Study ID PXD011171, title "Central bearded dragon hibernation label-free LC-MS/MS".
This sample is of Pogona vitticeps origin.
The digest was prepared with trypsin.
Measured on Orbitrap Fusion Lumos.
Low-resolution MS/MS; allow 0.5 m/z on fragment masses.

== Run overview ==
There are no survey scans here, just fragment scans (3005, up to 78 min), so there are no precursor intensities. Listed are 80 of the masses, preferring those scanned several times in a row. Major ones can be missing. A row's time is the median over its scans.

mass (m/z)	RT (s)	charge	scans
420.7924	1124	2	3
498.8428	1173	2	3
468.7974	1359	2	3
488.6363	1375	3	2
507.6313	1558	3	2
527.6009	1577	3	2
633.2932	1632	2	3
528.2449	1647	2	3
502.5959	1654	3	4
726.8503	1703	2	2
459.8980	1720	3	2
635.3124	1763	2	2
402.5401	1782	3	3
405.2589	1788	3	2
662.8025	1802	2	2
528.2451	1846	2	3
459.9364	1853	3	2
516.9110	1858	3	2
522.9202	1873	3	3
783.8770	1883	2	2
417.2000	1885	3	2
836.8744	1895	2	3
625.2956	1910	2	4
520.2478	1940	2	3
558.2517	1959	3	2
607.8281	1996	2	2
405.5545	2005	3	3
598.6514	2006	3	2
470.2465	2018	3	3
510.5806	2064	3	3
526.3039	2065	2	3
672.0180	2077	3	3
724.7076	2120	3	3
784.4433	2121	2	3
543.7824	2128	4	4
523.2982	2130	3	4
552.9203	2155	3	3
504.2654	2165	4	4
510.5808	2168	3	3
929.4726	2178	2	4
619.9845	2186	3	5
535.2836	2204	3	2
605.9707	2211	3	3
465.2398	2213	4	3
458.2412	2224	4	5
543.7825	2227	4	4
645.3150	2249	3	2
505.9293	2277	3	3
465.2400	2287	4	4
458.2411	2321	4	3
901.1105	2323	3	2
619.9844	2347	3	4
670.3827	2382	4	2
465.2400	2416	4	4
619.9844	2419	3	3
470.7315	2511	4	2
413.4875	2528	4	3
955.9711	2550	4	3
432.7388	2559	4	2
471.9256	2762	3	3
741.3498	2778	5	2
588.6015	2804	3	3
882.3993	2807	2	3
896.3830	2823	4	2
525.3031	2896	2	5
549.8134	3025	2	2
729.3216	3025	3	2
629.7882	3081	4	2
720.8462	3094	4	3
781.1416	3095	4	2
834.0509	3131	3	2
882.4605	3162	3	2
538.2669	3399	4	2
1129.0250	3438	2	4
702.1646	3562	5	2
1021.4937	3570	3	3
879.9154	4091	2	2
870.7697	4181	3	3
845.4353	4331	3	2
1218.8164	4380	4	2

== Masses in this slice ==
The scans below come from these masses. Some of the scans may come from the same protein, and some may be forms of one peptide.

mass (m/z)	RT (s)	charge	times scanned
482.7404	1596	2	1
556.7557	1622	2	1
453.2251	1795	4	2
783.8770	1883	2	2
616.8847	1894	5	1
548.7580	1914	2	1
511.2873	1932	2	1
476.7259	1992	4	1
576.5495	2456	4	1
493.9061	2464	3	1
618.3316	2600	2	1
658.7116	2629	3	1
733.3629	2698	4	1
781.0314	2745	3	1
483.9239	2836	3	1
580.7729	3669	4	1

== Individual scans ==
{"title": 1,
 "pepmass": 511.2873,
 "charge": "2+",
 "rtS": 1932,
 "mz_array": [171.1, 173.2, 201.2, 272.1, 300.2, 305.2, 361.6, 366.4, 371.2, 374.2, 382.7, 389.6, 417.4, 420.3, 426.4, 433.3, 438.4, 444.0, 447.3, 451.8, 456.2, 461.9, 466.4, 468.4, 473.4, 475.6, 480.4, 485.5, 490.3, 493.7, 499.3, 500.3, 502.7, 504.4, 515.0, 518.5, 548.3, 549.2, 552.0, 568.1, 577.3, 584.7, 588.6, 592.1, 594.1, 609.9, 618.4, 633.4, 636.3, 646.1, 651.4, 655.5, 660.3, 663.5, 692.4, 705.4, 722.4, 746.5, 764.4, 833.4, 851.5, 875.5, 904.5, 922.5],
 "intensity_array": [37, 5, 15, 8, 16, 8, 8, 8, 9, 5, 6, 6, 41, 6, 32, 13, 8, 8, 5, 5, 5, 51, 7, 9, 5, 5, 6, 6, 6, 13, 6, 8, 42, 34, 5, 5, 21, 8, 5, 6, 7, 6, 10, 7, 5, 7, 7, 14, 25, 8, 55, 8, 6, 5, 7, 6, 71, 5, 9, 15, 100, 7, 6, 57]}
Interpretation: VAEAFAKTGK
Est. probability: 99%
Competing matches: none
Protein: Glycerol-3-phosphate dehydrogenase [NAD(+)] (GPD1, A0A6J0SY60)
Peak identities:
- 305.2: y3
- 433.3: y4
- 504.4: y5
- 651.4: y6
- 722.4: y7
- 851.5: y8
- 426.4: y8^2
- 922.5: y9
- 461.9: y9^2
- 171.1: b2
- 300.2: b3
- 371.2: b4
- 875.5: b9
- 633.4: y6-18
- 705.4: y7-17
- 833.4: y8-18
- 904.5: y9-18
- 500.3: b5-18
- 272.1: a3
- 490.3: a5
- 502.7: p-18^2

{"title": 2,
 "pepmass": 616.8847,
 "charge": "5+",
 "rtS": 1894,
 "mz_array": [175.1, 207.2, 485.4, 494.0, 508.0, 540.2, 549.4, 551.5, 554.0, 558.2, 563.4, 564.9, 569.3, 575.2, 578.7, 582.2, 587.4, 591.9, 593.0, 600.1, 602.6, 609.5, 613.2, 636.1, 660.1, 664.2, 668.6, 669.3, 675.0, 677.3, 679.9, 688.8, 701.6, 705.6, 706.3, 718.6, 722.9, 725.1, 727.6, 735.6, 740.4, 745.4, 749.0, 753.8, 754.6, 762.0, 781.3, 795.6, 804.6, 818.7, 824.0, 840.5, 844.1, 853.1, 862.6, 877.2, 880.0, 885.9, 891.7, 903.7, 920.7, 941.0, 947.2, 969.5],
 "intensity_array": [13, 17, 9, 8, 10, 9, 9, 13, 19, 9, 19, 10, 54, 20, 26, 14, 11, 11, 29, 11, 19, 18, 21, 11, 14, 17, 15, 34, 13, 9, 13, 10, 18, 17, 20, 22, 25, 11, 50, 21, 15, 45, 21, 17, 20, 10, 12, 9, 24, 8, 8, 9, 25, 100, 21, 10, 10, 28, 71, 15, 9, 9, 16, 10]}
Interpretation: SSSFSDEHSSHSTPTGTLEHEGDKGKHAK
Est. probability: 99%
Competing matches: none
Protein: Neuroblast differentiation-associated protein AHNAK (AHNAK, A0ABM5F573)
Peak identities:
- 540.2: y5
- 668.6: y6
- 840.5: y8
- 969.5: y9
- 675.0: y12^2
- 753.8: y14^2
- 804.6: y15^2
- 853.1: y16^2
- 569.3: y16^3
- 903.7: y17^2
- 947.2: y18^2
- 891.7: y25^3
- 175.1: b2
- 740.4: b7
- 877.2: b8
- 688.8: b13^2

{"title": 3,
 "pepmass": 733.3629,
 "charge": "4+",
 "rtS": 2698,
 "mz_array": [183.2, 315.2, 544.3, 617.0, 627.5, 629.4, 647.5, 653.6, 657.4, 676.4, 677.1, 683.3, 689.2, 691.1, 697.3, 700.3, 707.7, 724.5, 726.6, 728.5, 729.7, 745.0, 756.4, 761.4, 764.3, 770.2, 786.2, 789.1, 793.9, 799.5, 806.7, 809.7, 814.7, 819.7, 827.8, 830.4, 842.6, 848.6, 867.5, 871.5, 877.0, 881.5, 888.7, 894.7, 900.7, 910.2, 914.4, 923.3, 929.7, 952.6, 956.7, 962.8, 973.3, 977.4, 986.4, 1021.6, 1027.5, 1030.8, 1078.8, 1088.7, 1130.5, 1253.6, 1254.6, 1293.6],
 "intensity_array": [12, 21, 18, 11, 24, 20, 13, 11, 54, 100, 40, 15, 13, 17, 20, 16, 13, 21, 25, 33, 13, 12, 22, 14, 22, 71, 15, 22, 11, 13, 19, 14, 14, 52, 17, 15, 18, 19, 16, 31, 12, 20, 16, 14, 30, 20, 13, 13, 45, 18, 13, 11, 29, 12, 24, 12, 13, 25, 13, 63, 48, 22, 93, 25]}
Interpretation: no confident match

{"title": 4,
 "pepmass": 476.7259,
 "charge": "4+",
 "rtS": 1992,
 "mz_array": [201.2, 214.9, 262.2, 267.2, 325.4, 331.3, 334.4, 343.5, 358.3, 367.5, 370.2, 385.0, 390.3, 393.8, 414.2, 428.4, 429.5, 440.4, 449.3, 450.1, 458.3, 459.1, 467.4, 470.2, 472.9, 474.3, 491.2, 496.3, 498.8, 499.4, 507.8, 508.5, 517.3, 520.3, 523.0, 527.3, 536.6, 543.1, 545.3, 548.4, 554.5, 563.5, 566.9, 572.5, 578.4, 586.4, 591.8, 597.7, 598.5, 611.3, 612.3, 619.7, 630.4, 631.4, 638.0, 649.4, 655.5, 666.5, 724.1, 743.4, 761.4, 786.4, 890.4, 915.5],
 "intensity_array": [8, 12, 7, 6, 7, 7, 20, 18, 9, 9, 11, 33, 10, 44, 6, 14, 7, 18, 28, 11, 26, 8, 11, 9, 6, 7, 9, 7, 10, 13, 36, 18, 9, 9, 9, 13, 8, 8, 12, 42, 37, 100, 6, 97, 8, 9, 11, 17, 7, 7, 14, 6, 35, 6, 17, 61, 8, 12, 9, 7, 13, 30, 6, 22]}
Interpretation: LKSEDGMEVEHTGTQSR
Est. probability: 99%
Competing matches: none
Protein: Neuroblast differentiation-associated protein AHNAK (AHNAK, A0ABM5F573)
Peak identities:
- 262.2: y2
- 390.3: y3
- 491.2: y4
- 548.4: y5
- 649.4: y6
- 325.4: y6^2
- 786.4: y7
- 393.8: y7^2
- 915.5: y8
- 507.8: y9^2
- 572.5: y10^2
- 638.0: y11^2
- 666.5: y12^2
- 724.1: y13^2
- 630.4: b6
- 761.4: b7
- 890.4: b8
- 474.3: y4-17
- 612.3: b6-18
- 743.4: b7-18
- 545.3: a5
- 458.3: b4 or y8^2

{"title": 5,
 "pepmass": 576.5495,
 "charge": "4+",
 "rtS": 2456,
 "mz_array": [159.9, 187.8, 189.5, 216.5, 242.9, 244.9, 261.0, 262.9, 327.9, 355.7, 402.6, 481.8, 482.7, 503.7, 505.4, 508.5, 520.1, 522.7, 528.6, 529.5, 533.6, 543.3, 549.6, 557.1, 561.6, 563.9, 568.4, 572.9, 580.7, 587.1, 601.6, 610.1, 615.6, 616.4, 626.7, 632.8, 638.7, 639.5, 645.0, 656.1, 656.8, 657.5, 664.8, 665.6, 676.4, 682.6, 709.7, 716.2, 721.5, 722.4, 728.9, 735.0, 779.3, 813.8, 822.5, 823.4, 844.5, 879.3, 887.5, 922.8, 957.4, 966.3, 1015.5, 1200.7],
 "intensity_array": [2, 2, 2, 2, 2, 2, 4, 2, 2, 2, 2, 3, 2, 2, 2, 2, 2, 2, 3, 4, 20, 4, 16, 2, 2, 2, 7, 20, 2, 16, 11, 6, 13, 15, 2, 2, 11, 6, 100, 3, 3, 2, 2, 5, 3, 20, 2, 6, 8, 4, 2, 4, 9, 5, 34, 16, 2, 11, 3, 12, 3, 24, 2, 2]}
Interpretation: TGTISSISDLQGKKSC(cam)HTGLGR
Est. probability: 99%
Competing matches: none
Protein: Serotransferrin (TF, A0A6J0T3Z2)
Peak identities:
- 887.5: y8
- 1015.5: y9
- 1200.7: y11
- 664.8: y12^2
- 721.5: y13^2
- 779.3: y14^2
- 822.5: y15^2
- 879.3: y16^2
- 922.8: y17^2
- 615.6: y17^3
- 966.3: y18^2
- 645.0: b13^2

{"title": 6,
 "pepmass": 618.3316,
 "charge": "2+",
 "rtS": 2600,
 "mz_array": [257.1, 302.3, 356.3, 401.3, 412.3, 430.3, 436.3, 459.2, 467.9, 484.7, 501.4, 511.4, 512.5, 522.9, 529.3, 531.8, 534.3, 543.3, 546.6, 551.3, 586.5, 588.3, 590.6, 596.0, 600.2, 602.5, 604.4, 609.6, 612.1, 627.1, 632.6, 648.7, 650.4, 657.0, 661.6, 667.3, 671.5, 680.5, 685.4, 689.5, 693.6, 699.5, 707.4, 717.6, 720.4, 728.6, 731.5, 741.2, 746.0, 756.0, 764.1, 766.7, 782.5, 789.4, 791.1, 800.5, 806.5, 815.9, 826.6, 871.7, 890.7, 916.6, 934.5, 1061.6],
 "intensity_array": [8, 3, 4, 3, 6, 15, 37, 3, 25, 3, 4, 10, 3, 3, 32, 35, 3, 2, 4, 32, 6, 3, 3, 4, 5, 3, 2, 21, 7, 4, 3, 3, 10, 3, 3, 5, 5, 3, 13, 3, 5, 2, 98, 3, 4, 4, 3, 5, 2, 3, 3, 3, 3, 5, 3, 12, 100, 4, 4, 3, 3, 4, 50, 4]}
Interpretation: no reliable match

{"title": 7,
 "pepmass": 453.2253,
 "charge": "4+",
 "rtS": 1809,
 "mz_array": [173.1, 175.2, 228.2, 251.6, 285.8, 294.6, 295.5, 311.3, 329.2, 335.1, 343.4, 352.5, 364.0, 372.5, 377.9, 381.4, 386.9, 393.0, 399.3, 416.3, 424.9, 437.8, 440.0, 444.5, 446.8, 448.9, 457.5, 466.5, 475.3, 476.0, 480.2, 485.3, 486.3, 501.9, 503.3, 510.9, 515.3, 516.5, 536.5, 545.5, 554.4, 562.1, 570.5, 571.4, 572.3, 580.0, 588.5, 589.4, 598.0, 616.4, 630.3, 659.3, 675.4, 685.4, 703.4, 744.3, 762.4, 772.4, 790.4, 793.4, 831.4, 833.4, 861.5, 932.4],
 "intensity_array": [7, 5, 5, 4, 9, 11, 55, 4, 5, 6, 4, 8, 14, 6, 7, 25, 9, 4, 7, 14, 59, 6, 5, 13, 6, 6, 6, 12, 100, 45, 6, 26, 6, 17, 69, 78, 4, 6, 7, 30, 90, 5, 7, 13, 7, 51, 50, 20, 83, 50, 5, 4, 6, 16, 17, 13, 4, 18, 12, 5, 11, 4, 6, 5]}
Interpretation: SRTASLSSATSGDGNRSR
Est. probability: 99%
Competing matches: none
Protein: Protein NDRG2 (NDRG2, A0A6J0UQN3)
Peak identities:
- 175.2: y1
- 589.4: y5
- 381.4: y7^2
- 424.9: y8^2
- 475.3: y9^2
- 510.9: y10^2
- 554.4: y11^2
- 598.0: y12^2
- 173.1: b3^2
- 416.3: b4
- 503.3: b5
- 616.4: b6
- 703.4: b7
- 352.5: b7^2
- 790.4: b8
- 861.5: b9
- 515.3: y4-17
- 571.4: y5-18
- 744.3: y7-17
- 831.4: y8-17
- 932.4: y9-17
- 466.5: y9-18^2
- 501.9: y10-18^2
- 485.3: b5-18
- 685.4: b7-18
- 772.4: b8-18
- 675.4: a7
- 762.4: a8
- 545.5: y11-18^2 or b12-17^2

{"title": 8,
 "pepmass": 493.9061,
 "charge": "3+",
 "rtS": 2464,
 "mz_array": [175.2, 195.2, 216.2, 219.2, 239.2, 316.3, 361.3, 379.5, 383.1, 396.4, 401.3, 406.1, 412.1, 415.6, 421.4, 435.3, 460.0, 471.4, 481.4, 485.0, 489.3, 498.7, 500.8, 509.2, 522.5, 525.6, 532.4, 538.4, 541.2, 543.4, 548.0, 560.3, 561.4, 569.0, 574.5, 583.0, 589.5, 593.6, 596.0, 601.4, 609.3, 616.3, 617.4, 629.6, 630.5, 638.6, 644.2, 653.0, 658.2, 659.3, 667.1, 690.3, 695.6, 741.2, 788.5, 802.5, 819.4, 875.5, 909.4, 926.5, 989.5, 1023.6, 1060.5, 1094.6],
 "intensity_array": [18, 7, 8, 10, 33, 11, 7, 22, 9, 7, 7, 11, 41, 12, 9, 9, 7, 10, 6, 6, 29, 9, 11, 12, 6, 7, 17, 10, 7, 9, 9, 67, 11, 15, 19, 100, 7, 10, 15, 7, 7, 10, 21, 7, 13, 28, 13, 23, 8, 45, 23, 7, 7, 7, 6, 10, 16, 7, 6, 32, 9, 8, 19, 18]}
Interpretation: not identified

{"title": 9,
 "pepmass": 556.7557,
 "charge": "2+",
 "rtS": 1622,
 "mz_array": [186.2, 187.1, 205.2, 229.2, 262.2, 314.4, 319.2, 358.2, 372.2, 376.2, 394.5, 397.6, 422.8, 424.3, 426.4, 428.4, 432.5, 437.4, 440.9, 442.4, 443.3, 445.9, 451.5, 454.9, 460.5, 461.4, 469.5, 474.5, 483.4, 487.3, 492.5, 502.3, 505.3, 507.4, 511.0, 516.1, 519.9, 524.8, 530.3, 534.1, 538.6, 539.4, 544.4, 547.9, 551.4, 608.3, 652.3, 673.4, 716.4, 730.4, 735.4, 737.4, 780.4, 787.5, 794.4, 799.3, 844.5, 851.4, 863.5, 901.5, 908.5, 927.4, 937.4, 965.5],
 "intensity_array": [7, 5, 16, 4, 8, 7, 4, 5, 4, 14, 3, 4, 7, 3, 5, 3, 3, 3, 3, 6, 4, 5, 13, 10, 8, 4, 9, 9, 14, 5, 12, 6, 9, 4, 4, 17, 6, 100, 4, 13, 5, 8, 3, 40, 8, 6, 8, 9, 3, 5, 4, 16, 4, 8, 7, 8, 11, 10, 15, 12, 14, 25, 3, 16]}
Interpretation: (ac)-M(ox)ASFIEGGSR
Est. probability: 90%
Competing matches: (ac)-M(ox)ASIFEGGSR (prob. 5%)
These differ by one swap of neighbours.
Protein: Vesicle-associated membrane protein 8 isoform X1 (VAMP8, A0ABM5EPW1)
Peak identities (top candidate):
- 262.2: y2
- 319.2: y3
- 376.2: y4
- 505.3: y5
- 608.3: b5
- 737.4: b6
- 794.4: b7
- 851.4: b8
- 358.2: y4-18
- 487.3: y5-18
- 547.9: p-18^2

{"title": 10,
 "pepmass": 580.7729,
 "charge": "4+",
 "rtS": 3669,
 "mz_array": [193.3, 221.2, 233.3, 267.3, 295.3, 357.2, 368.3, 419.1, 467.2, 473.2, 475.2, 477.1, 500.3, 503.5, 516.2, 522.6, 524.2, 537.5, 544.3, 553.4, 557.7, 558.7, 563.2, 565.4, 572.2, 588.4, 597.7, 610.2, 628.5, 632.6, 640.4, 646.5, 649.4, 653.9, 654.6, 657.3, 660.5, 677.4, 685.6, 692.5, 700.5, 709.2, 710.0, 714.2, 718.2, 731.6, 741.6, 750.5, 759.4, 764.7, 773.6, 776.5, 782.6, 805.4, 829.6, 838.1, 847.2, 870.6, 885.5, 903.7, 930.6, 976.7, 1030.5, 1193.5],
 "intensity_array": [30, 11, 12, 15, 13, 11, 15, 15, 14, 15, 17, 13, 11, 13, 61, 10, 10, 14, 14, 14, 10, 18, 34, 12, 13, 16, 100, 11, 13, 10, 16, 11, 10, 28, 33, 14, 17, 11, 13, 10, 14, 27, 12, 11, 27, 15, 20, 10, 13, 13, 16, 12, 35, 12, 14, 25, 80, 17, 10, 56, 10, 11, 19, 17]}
Interpretation: GYFFIEEQLYC(cam)ETHAKER
Est. probability: 99%
Competing matches: none
Protein: PDZ and LIM domain protein 4 (PDLIM4, A0A6J0UVZ5)
Peak identities:
- 503.5: y4
- 640.4: y5
- 741.6: y6
- 870.6: y7
- 1030.5: y8
- 1193.5: y9
- 597.7: y9^2
- 653.9: y10^2
- 718.2: y11^2
- 782.6: y12^2
- 847.2: y13^2
- 903.7: y14^2
- 221.2: b2
- 368.3: b3
- 628.5: b5
- 193.3: a2
- 516.2: y8^2 or y12-18^3

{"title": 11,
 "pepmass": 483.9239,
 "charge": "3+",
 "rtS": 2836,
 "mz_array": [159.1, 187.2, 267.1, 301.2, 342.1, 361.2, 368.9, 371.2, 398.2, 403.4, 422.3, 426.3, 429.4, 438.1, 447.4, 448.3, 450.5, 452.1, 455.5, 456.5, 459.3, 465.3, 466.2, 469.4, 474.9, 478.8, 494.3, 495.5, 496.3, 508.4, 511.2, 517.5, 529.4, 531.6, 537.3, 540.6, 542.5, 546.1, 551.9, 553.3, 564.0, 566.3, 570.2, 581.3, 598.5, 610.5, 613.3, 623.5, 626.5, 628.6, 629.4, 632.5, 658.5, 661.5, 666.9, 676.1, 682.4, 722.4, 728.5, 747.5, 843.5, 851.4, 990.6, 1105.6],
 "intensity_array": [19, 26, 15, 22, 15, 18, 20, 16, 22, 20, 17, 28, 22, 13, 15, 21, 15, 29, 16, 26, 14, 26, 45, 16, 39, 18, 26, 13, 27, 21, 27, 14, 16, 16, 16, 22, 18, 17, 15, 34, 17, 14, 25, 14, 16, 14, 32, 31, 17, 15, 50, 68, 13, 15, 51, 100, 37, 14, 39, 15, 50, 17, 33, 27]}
Interpretation: VSGTDFDVSLKGPK
Est. probability: 99%
Competing matches: none
Protein: Neuroblast differentiation-associated protein AHNAK (AHNAK, A0ABM5F573)
Peak identities:
- 301.2: y3
- 429.4: y4
- 542.5: y5
- 629.4: y6
- 728.5: y7
- 843.5: y8
- 422.3: y8^2
- 990.6: y9
- 1105.6: y10
- 553.3: y10^2
- 632.5: y12^2
- 676.1: y13^2
- 187.2: b2
- 722.4: b7
- 511.2: b10^2
- 566.3: b11-18^2
- 159.1: a2

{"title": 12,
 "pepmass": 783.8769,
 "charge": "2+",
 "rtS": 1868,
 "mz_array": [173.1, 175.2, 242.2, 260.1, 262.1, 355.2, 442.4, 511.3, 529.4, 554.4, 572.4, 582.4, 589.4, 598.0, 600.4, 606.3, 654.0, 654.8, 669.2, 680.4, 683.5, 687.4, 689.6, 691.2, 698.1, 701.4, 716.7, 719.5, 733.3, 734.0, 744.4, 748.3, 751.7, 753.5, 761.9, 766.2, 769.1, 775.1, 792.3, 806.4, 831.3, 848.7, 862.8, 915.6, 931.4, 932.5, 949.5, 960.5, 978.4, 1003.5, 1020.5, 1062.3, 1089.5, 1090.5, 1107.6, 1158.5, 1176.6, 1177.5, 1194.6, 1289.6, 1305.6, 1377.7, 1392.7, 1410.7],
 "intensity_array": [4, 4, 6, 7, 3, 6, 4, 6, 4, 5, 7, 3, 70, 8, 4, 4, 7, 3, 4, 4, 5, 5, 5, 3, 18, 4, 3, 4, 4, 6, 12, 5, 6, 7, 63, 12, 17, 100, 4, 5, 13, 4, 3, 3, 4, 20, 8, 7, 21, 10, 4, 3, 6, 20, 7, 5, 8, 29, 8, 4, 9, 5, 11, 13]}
Compared with scan 7, the neutral mass is about 243.13 Da lighter. Recurring here: scan 7's y1, y5, y11^2 and y12^2. Shifted by that mass: that scan's b4 to 173.1 (b2 here), b5 to 260.1 (b3 here).
Interpretation: TASLSSATSGDGNRSR
Est. probability: 99%
Competing matches: none
Protein: Protein NDRG2 (NDRG2, A0A6J0UQN3)
Peak identities:
- 175.2: y1
- 262.1: y2
- 589.4: y5
- 949.5: y9
- 1020.5: y10
- 1107.6: y11
- 554.4: y11^2
- 1194.6: y12
- 598.0: y12^2
- 698.1: y14^2
- 173.1: b2
- 260.1: b3
- 719.5: b8
- 806.4: b9
- 978.4: b11
- 1305.6: b14
- 1392.7: b15
- 572.4: y5-17
- 687.4: y6-17
- 744.4: y7-17
- 931.4: y9-18
- 932.5: y9-17
- 1003.5: y10-17
- 1089.5: y11-18
- 1090.5: y11-17
- 1176.6: y12-18
- 1177.5: y12-17
- 1289.6: y13-18
- 1377.7: y14-17
- 242.2: b3-18
- 355.2: b4-18
- 442.4: b5-18
- 529.4: b6-18
- 600.4: b7-18
- 701.4: b8-18
- 960.5: b11-18
- 775.1: p-18^2

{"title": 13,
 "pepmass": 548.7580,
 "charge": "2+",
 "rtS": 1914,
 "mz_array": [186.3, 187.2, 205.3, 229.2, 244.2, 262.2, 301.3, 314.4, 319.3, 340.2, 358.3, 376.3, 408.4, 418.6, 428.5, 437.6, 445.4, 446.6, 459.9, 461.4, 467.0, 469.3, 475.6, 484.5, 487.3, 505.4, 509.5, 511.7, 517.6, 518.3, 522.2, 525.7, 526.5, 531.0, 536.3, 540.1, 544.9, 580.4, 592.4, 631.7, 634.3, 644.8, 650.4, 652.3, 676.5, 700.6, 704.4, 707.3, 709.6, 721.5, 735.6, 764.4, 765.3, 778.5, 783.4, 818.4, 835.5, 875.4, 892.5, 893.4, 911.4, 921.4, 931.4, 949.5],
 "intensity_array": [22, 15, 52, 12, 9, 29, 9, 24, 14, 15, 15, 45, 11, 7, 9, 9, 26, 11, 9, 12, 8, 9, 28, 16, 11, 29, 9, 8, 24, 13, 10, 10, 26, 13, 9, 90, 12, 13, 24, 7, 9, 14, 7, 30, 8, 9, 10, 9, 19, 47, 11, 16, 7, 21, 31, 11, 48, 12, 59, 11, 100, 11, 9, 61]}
Relative to scan 9, the neutral mass is about 16.00 Da lighter. Recurring here: that scan's y2, y3, y4 and y5. Moved by the same mass: that scan's b5 to 592.4, b6 to 721.5, b7 to 778.5, b8 to 835.5.
Interpretation: (ac)-MASFIEGGSR
Est. probability: 85%
Competing matches: (ac)-MASIFEGGSR (prob. 10%)
These differ by one swap of neighbours.
Protein: Vesicle-associated membrane protein 8 isoform X1 (VAMP8, A0ABM5EPW1)
Peak identities (top candidate):
- 262.2: y2
- 319.3: y3
- 376.3: y4
- 505.4: y5
- 592.4: b5
- 721.5: b6
- 778.5: b7
- 835.5: b8
- 358.3: y4-18
- 487.3: y5-18
- 244.2: y2-18 or y5-18^2
- 540.1: p-18^2

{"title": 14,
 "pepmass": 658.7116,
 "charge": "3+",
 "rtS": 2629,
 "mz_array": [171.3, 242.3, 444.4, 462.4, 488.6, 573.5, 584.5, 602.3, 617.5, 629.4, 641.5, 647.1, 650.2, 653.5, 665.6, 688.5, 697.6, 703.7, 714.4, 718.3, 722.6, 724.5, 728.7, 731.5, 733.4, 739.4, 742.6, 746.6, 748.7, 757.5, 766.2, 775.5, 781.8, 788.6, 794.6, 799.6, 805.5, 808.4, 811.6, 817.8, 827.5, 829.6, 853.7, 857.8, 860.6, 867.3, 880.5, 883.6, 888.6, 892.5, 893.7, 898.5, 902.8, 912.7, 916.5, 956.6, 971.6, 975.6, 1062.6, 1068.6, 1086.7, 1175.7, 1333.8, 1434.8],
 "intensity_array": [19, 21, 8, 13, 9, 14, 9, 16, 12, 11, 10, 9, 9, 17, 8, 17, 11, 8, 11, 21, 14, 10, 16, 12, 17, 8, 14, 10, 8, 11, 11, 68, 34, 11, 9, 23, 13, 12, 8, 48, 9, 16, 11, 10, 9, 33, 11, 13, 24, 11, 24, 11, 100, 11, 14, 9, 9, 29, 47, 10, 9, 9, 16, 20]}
Interpretation: AVAVAKTGTISSISDLQGKK
Est. probability: 99%
Competing matches: none
Protein: Serotransferrin (TF, A0A6J0T3Z2)
Peak identities:
- 573.5: y5
- 688.5: y6
- 775.5: y7
- 888.6: y8
- 975.6: y9
- 488.6: y9^2
- 1062.6: y10
- 1175.7: y11
- 1333.8: y13
- 1434.8: y14
- 718.3: y14^2
- 781.8: y15^2
- 817.8: y16^2
- 867.3: y17^2
- 902.8: y18^2
- 602.3: y18^3
- 171.3: b2
- 242.3: b3
- 641.5: b7
- 799.6: b9
- 912.7: b10
- 1086.7: b12
- 757.5: y7-18
- 893.7: y18-18^2

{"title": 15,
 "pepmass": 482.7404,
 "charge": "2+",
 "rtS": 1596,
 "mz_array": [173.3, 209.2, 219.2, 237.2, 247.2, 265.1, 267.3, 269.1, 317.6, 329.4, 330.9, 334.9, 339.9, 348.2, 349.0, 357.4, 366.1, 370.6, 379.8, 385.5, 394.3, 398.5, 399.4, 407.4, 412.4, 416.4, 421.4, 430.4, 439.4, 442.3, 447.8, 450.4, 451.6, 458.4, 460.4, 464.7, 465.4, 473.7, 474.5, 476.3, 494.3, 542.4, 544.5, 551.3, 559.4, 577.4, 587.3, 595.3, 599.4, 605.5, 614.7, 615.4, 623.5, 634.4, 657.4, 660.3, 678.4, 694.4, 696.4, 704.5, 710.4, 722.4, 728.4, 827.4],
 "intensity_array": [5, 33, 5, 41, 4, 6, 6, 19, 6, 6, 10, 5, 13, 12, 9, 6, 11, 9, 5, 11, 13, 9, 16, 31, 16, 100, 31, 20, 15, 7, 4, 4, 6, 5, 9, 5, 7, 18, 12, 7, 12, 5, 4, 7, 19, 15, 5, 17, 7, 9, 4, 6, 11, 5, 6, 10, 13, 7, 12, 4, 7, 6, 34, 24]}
Interpretation: HVEKTTYS
Est. probability: 99%
Competing matches: none
Protein: Ankyrin-3 isoform X1 (ANK3, A0ABM5G0R0)
Peak identities:
- 269.1: y2
- 599.4: y5
- 728.4: y6
- 827.4: y7
- 237.2: b2
- 366.1: b3
- 494.3: b4
- 595.3: b5
- 696.4: b6
- 430.4: b7^2
- 710.4: y6-18
- 219.2: b2-18
- 348.2: b3-18
- 476.3: b4-18
- 577.4: b5-18
- 678.4: b6-18
- 209.2: a2
- 473.7: p-18^2

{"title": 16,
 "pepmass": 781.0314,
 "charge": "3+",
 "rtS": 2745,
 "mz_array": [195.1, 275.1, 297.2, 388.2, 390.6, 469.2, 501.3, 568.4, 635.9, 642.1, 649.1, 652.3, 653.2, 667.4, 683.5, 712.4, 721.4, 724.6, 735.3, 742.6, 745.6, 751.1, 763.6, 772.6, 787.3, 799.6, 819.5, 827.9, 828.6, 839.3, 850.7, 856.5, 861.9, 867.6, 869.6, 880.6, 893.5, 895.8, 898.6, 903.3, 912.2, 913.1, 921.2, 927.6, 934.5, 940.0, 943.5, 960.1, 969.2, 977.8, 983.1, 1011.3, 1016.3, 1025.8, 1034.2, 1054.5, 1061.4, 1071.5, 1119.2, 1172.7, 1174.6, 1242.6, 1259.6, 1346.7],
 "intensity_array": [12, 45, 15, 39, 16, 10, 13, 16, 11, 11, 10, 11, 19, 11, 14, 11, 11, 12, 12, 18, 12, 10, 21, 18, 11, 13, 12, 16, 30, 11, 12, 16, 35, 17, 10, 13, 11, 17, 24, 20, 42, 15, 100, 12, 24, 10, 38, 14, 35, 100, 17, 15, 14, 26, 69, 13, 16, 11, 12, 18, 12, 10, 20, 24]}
Interpretation: NC(cam)IIWGNHSSTQYPDVNHAK
Est. probability: 99%
Competing matches: none
Protein: Malate dehydrogenase (MDH1, A0A6J0UFW8)
Peak identities:
- 469.2: y4
- 568.4: y5
- 683.5: y6
- 943.5: y8
- 1071.5: y9
- 1172.7: y10
- 1259.6: y11
- 1346.7: y12
- 742.6: y13^2
- 799.6: y14^2
- 827.9: y15^2
- 921.2: y16^2
- 977.8: y17^2
- 652.3: y17^3
- 1034.2: y18^2
- 275.1: b2
- 388.2: b3
- 501.3: b4
- 635.9: b11^2
- 1054.5: y9-17 or a9
- 1242.6: y11-17 or a11

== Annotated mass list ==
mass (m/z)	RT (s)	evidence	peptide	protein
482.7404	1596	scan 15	HVEKTTYS	ANK3
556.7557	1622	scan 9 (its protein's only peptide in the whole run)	(ac)-M(ox)ASFIEGGSR	VAMP8 (rests on one peptide)
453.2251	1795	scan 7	SRTASLSSATSGDGNRSR	NDRG2
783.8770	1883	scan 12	TASLSSATSGDGNRSR	NDRG2
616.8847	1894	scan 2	SSSFSDEHSSHSTPTGTLEHEGDKGKHAK	AHNAK
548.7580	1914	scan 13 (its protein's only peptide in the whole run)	(ac)-MASFIEGGSR	VAMP8 (rests on one peptide)
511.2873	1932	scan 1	VAEAFAKTGK	GPD1
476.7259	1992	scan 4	LKSEDGMEVEHTGTQSR	AHNAK
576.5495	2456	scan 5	TGTISSISDLQGKKSC(cam)HTGLGR	Serotransferrin (A0A6J0T3Z2)
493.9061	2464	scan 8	unlabelled	-
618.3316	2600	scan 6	unlabelled	-
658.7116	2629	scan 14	AVAVAKTGTISSISDLQGKK	Serotransferrin (A0A6J0T3Z2)
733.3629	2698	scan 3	unlabelled	-
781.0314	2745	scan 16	NC(cam)IIWGNHSSTQYPDVNHAK	MDH1
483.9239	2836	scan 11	VSGTDFDVSLKGPK	AHNAK
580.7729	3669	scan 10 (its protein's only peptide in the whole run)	GYFFIEEQLYC(cam)ETHAKER	PDLIM4 (rests on one peptide)

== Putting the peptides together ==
- Scans 2, 4 and 11: 3 peptides of Neuroblast differentiation-associated protein AHNAK (AHNAK, A0ABM5F573). These scans cover residues 135-151, 5316-5329 and 5518-5546 of its 5616 residues.
- Scans 5 and 14: 2 peptides of Serotransferrin (TF, A0A6J0T3Z2). These scans cover residues 109-136 of its 702 residues.
- Scans 7 and 12: 2 peptides of Protein NDRG2 (NDRG2, A0A6J0UQN3). These scans cover residues 343-360 of its 384 residues.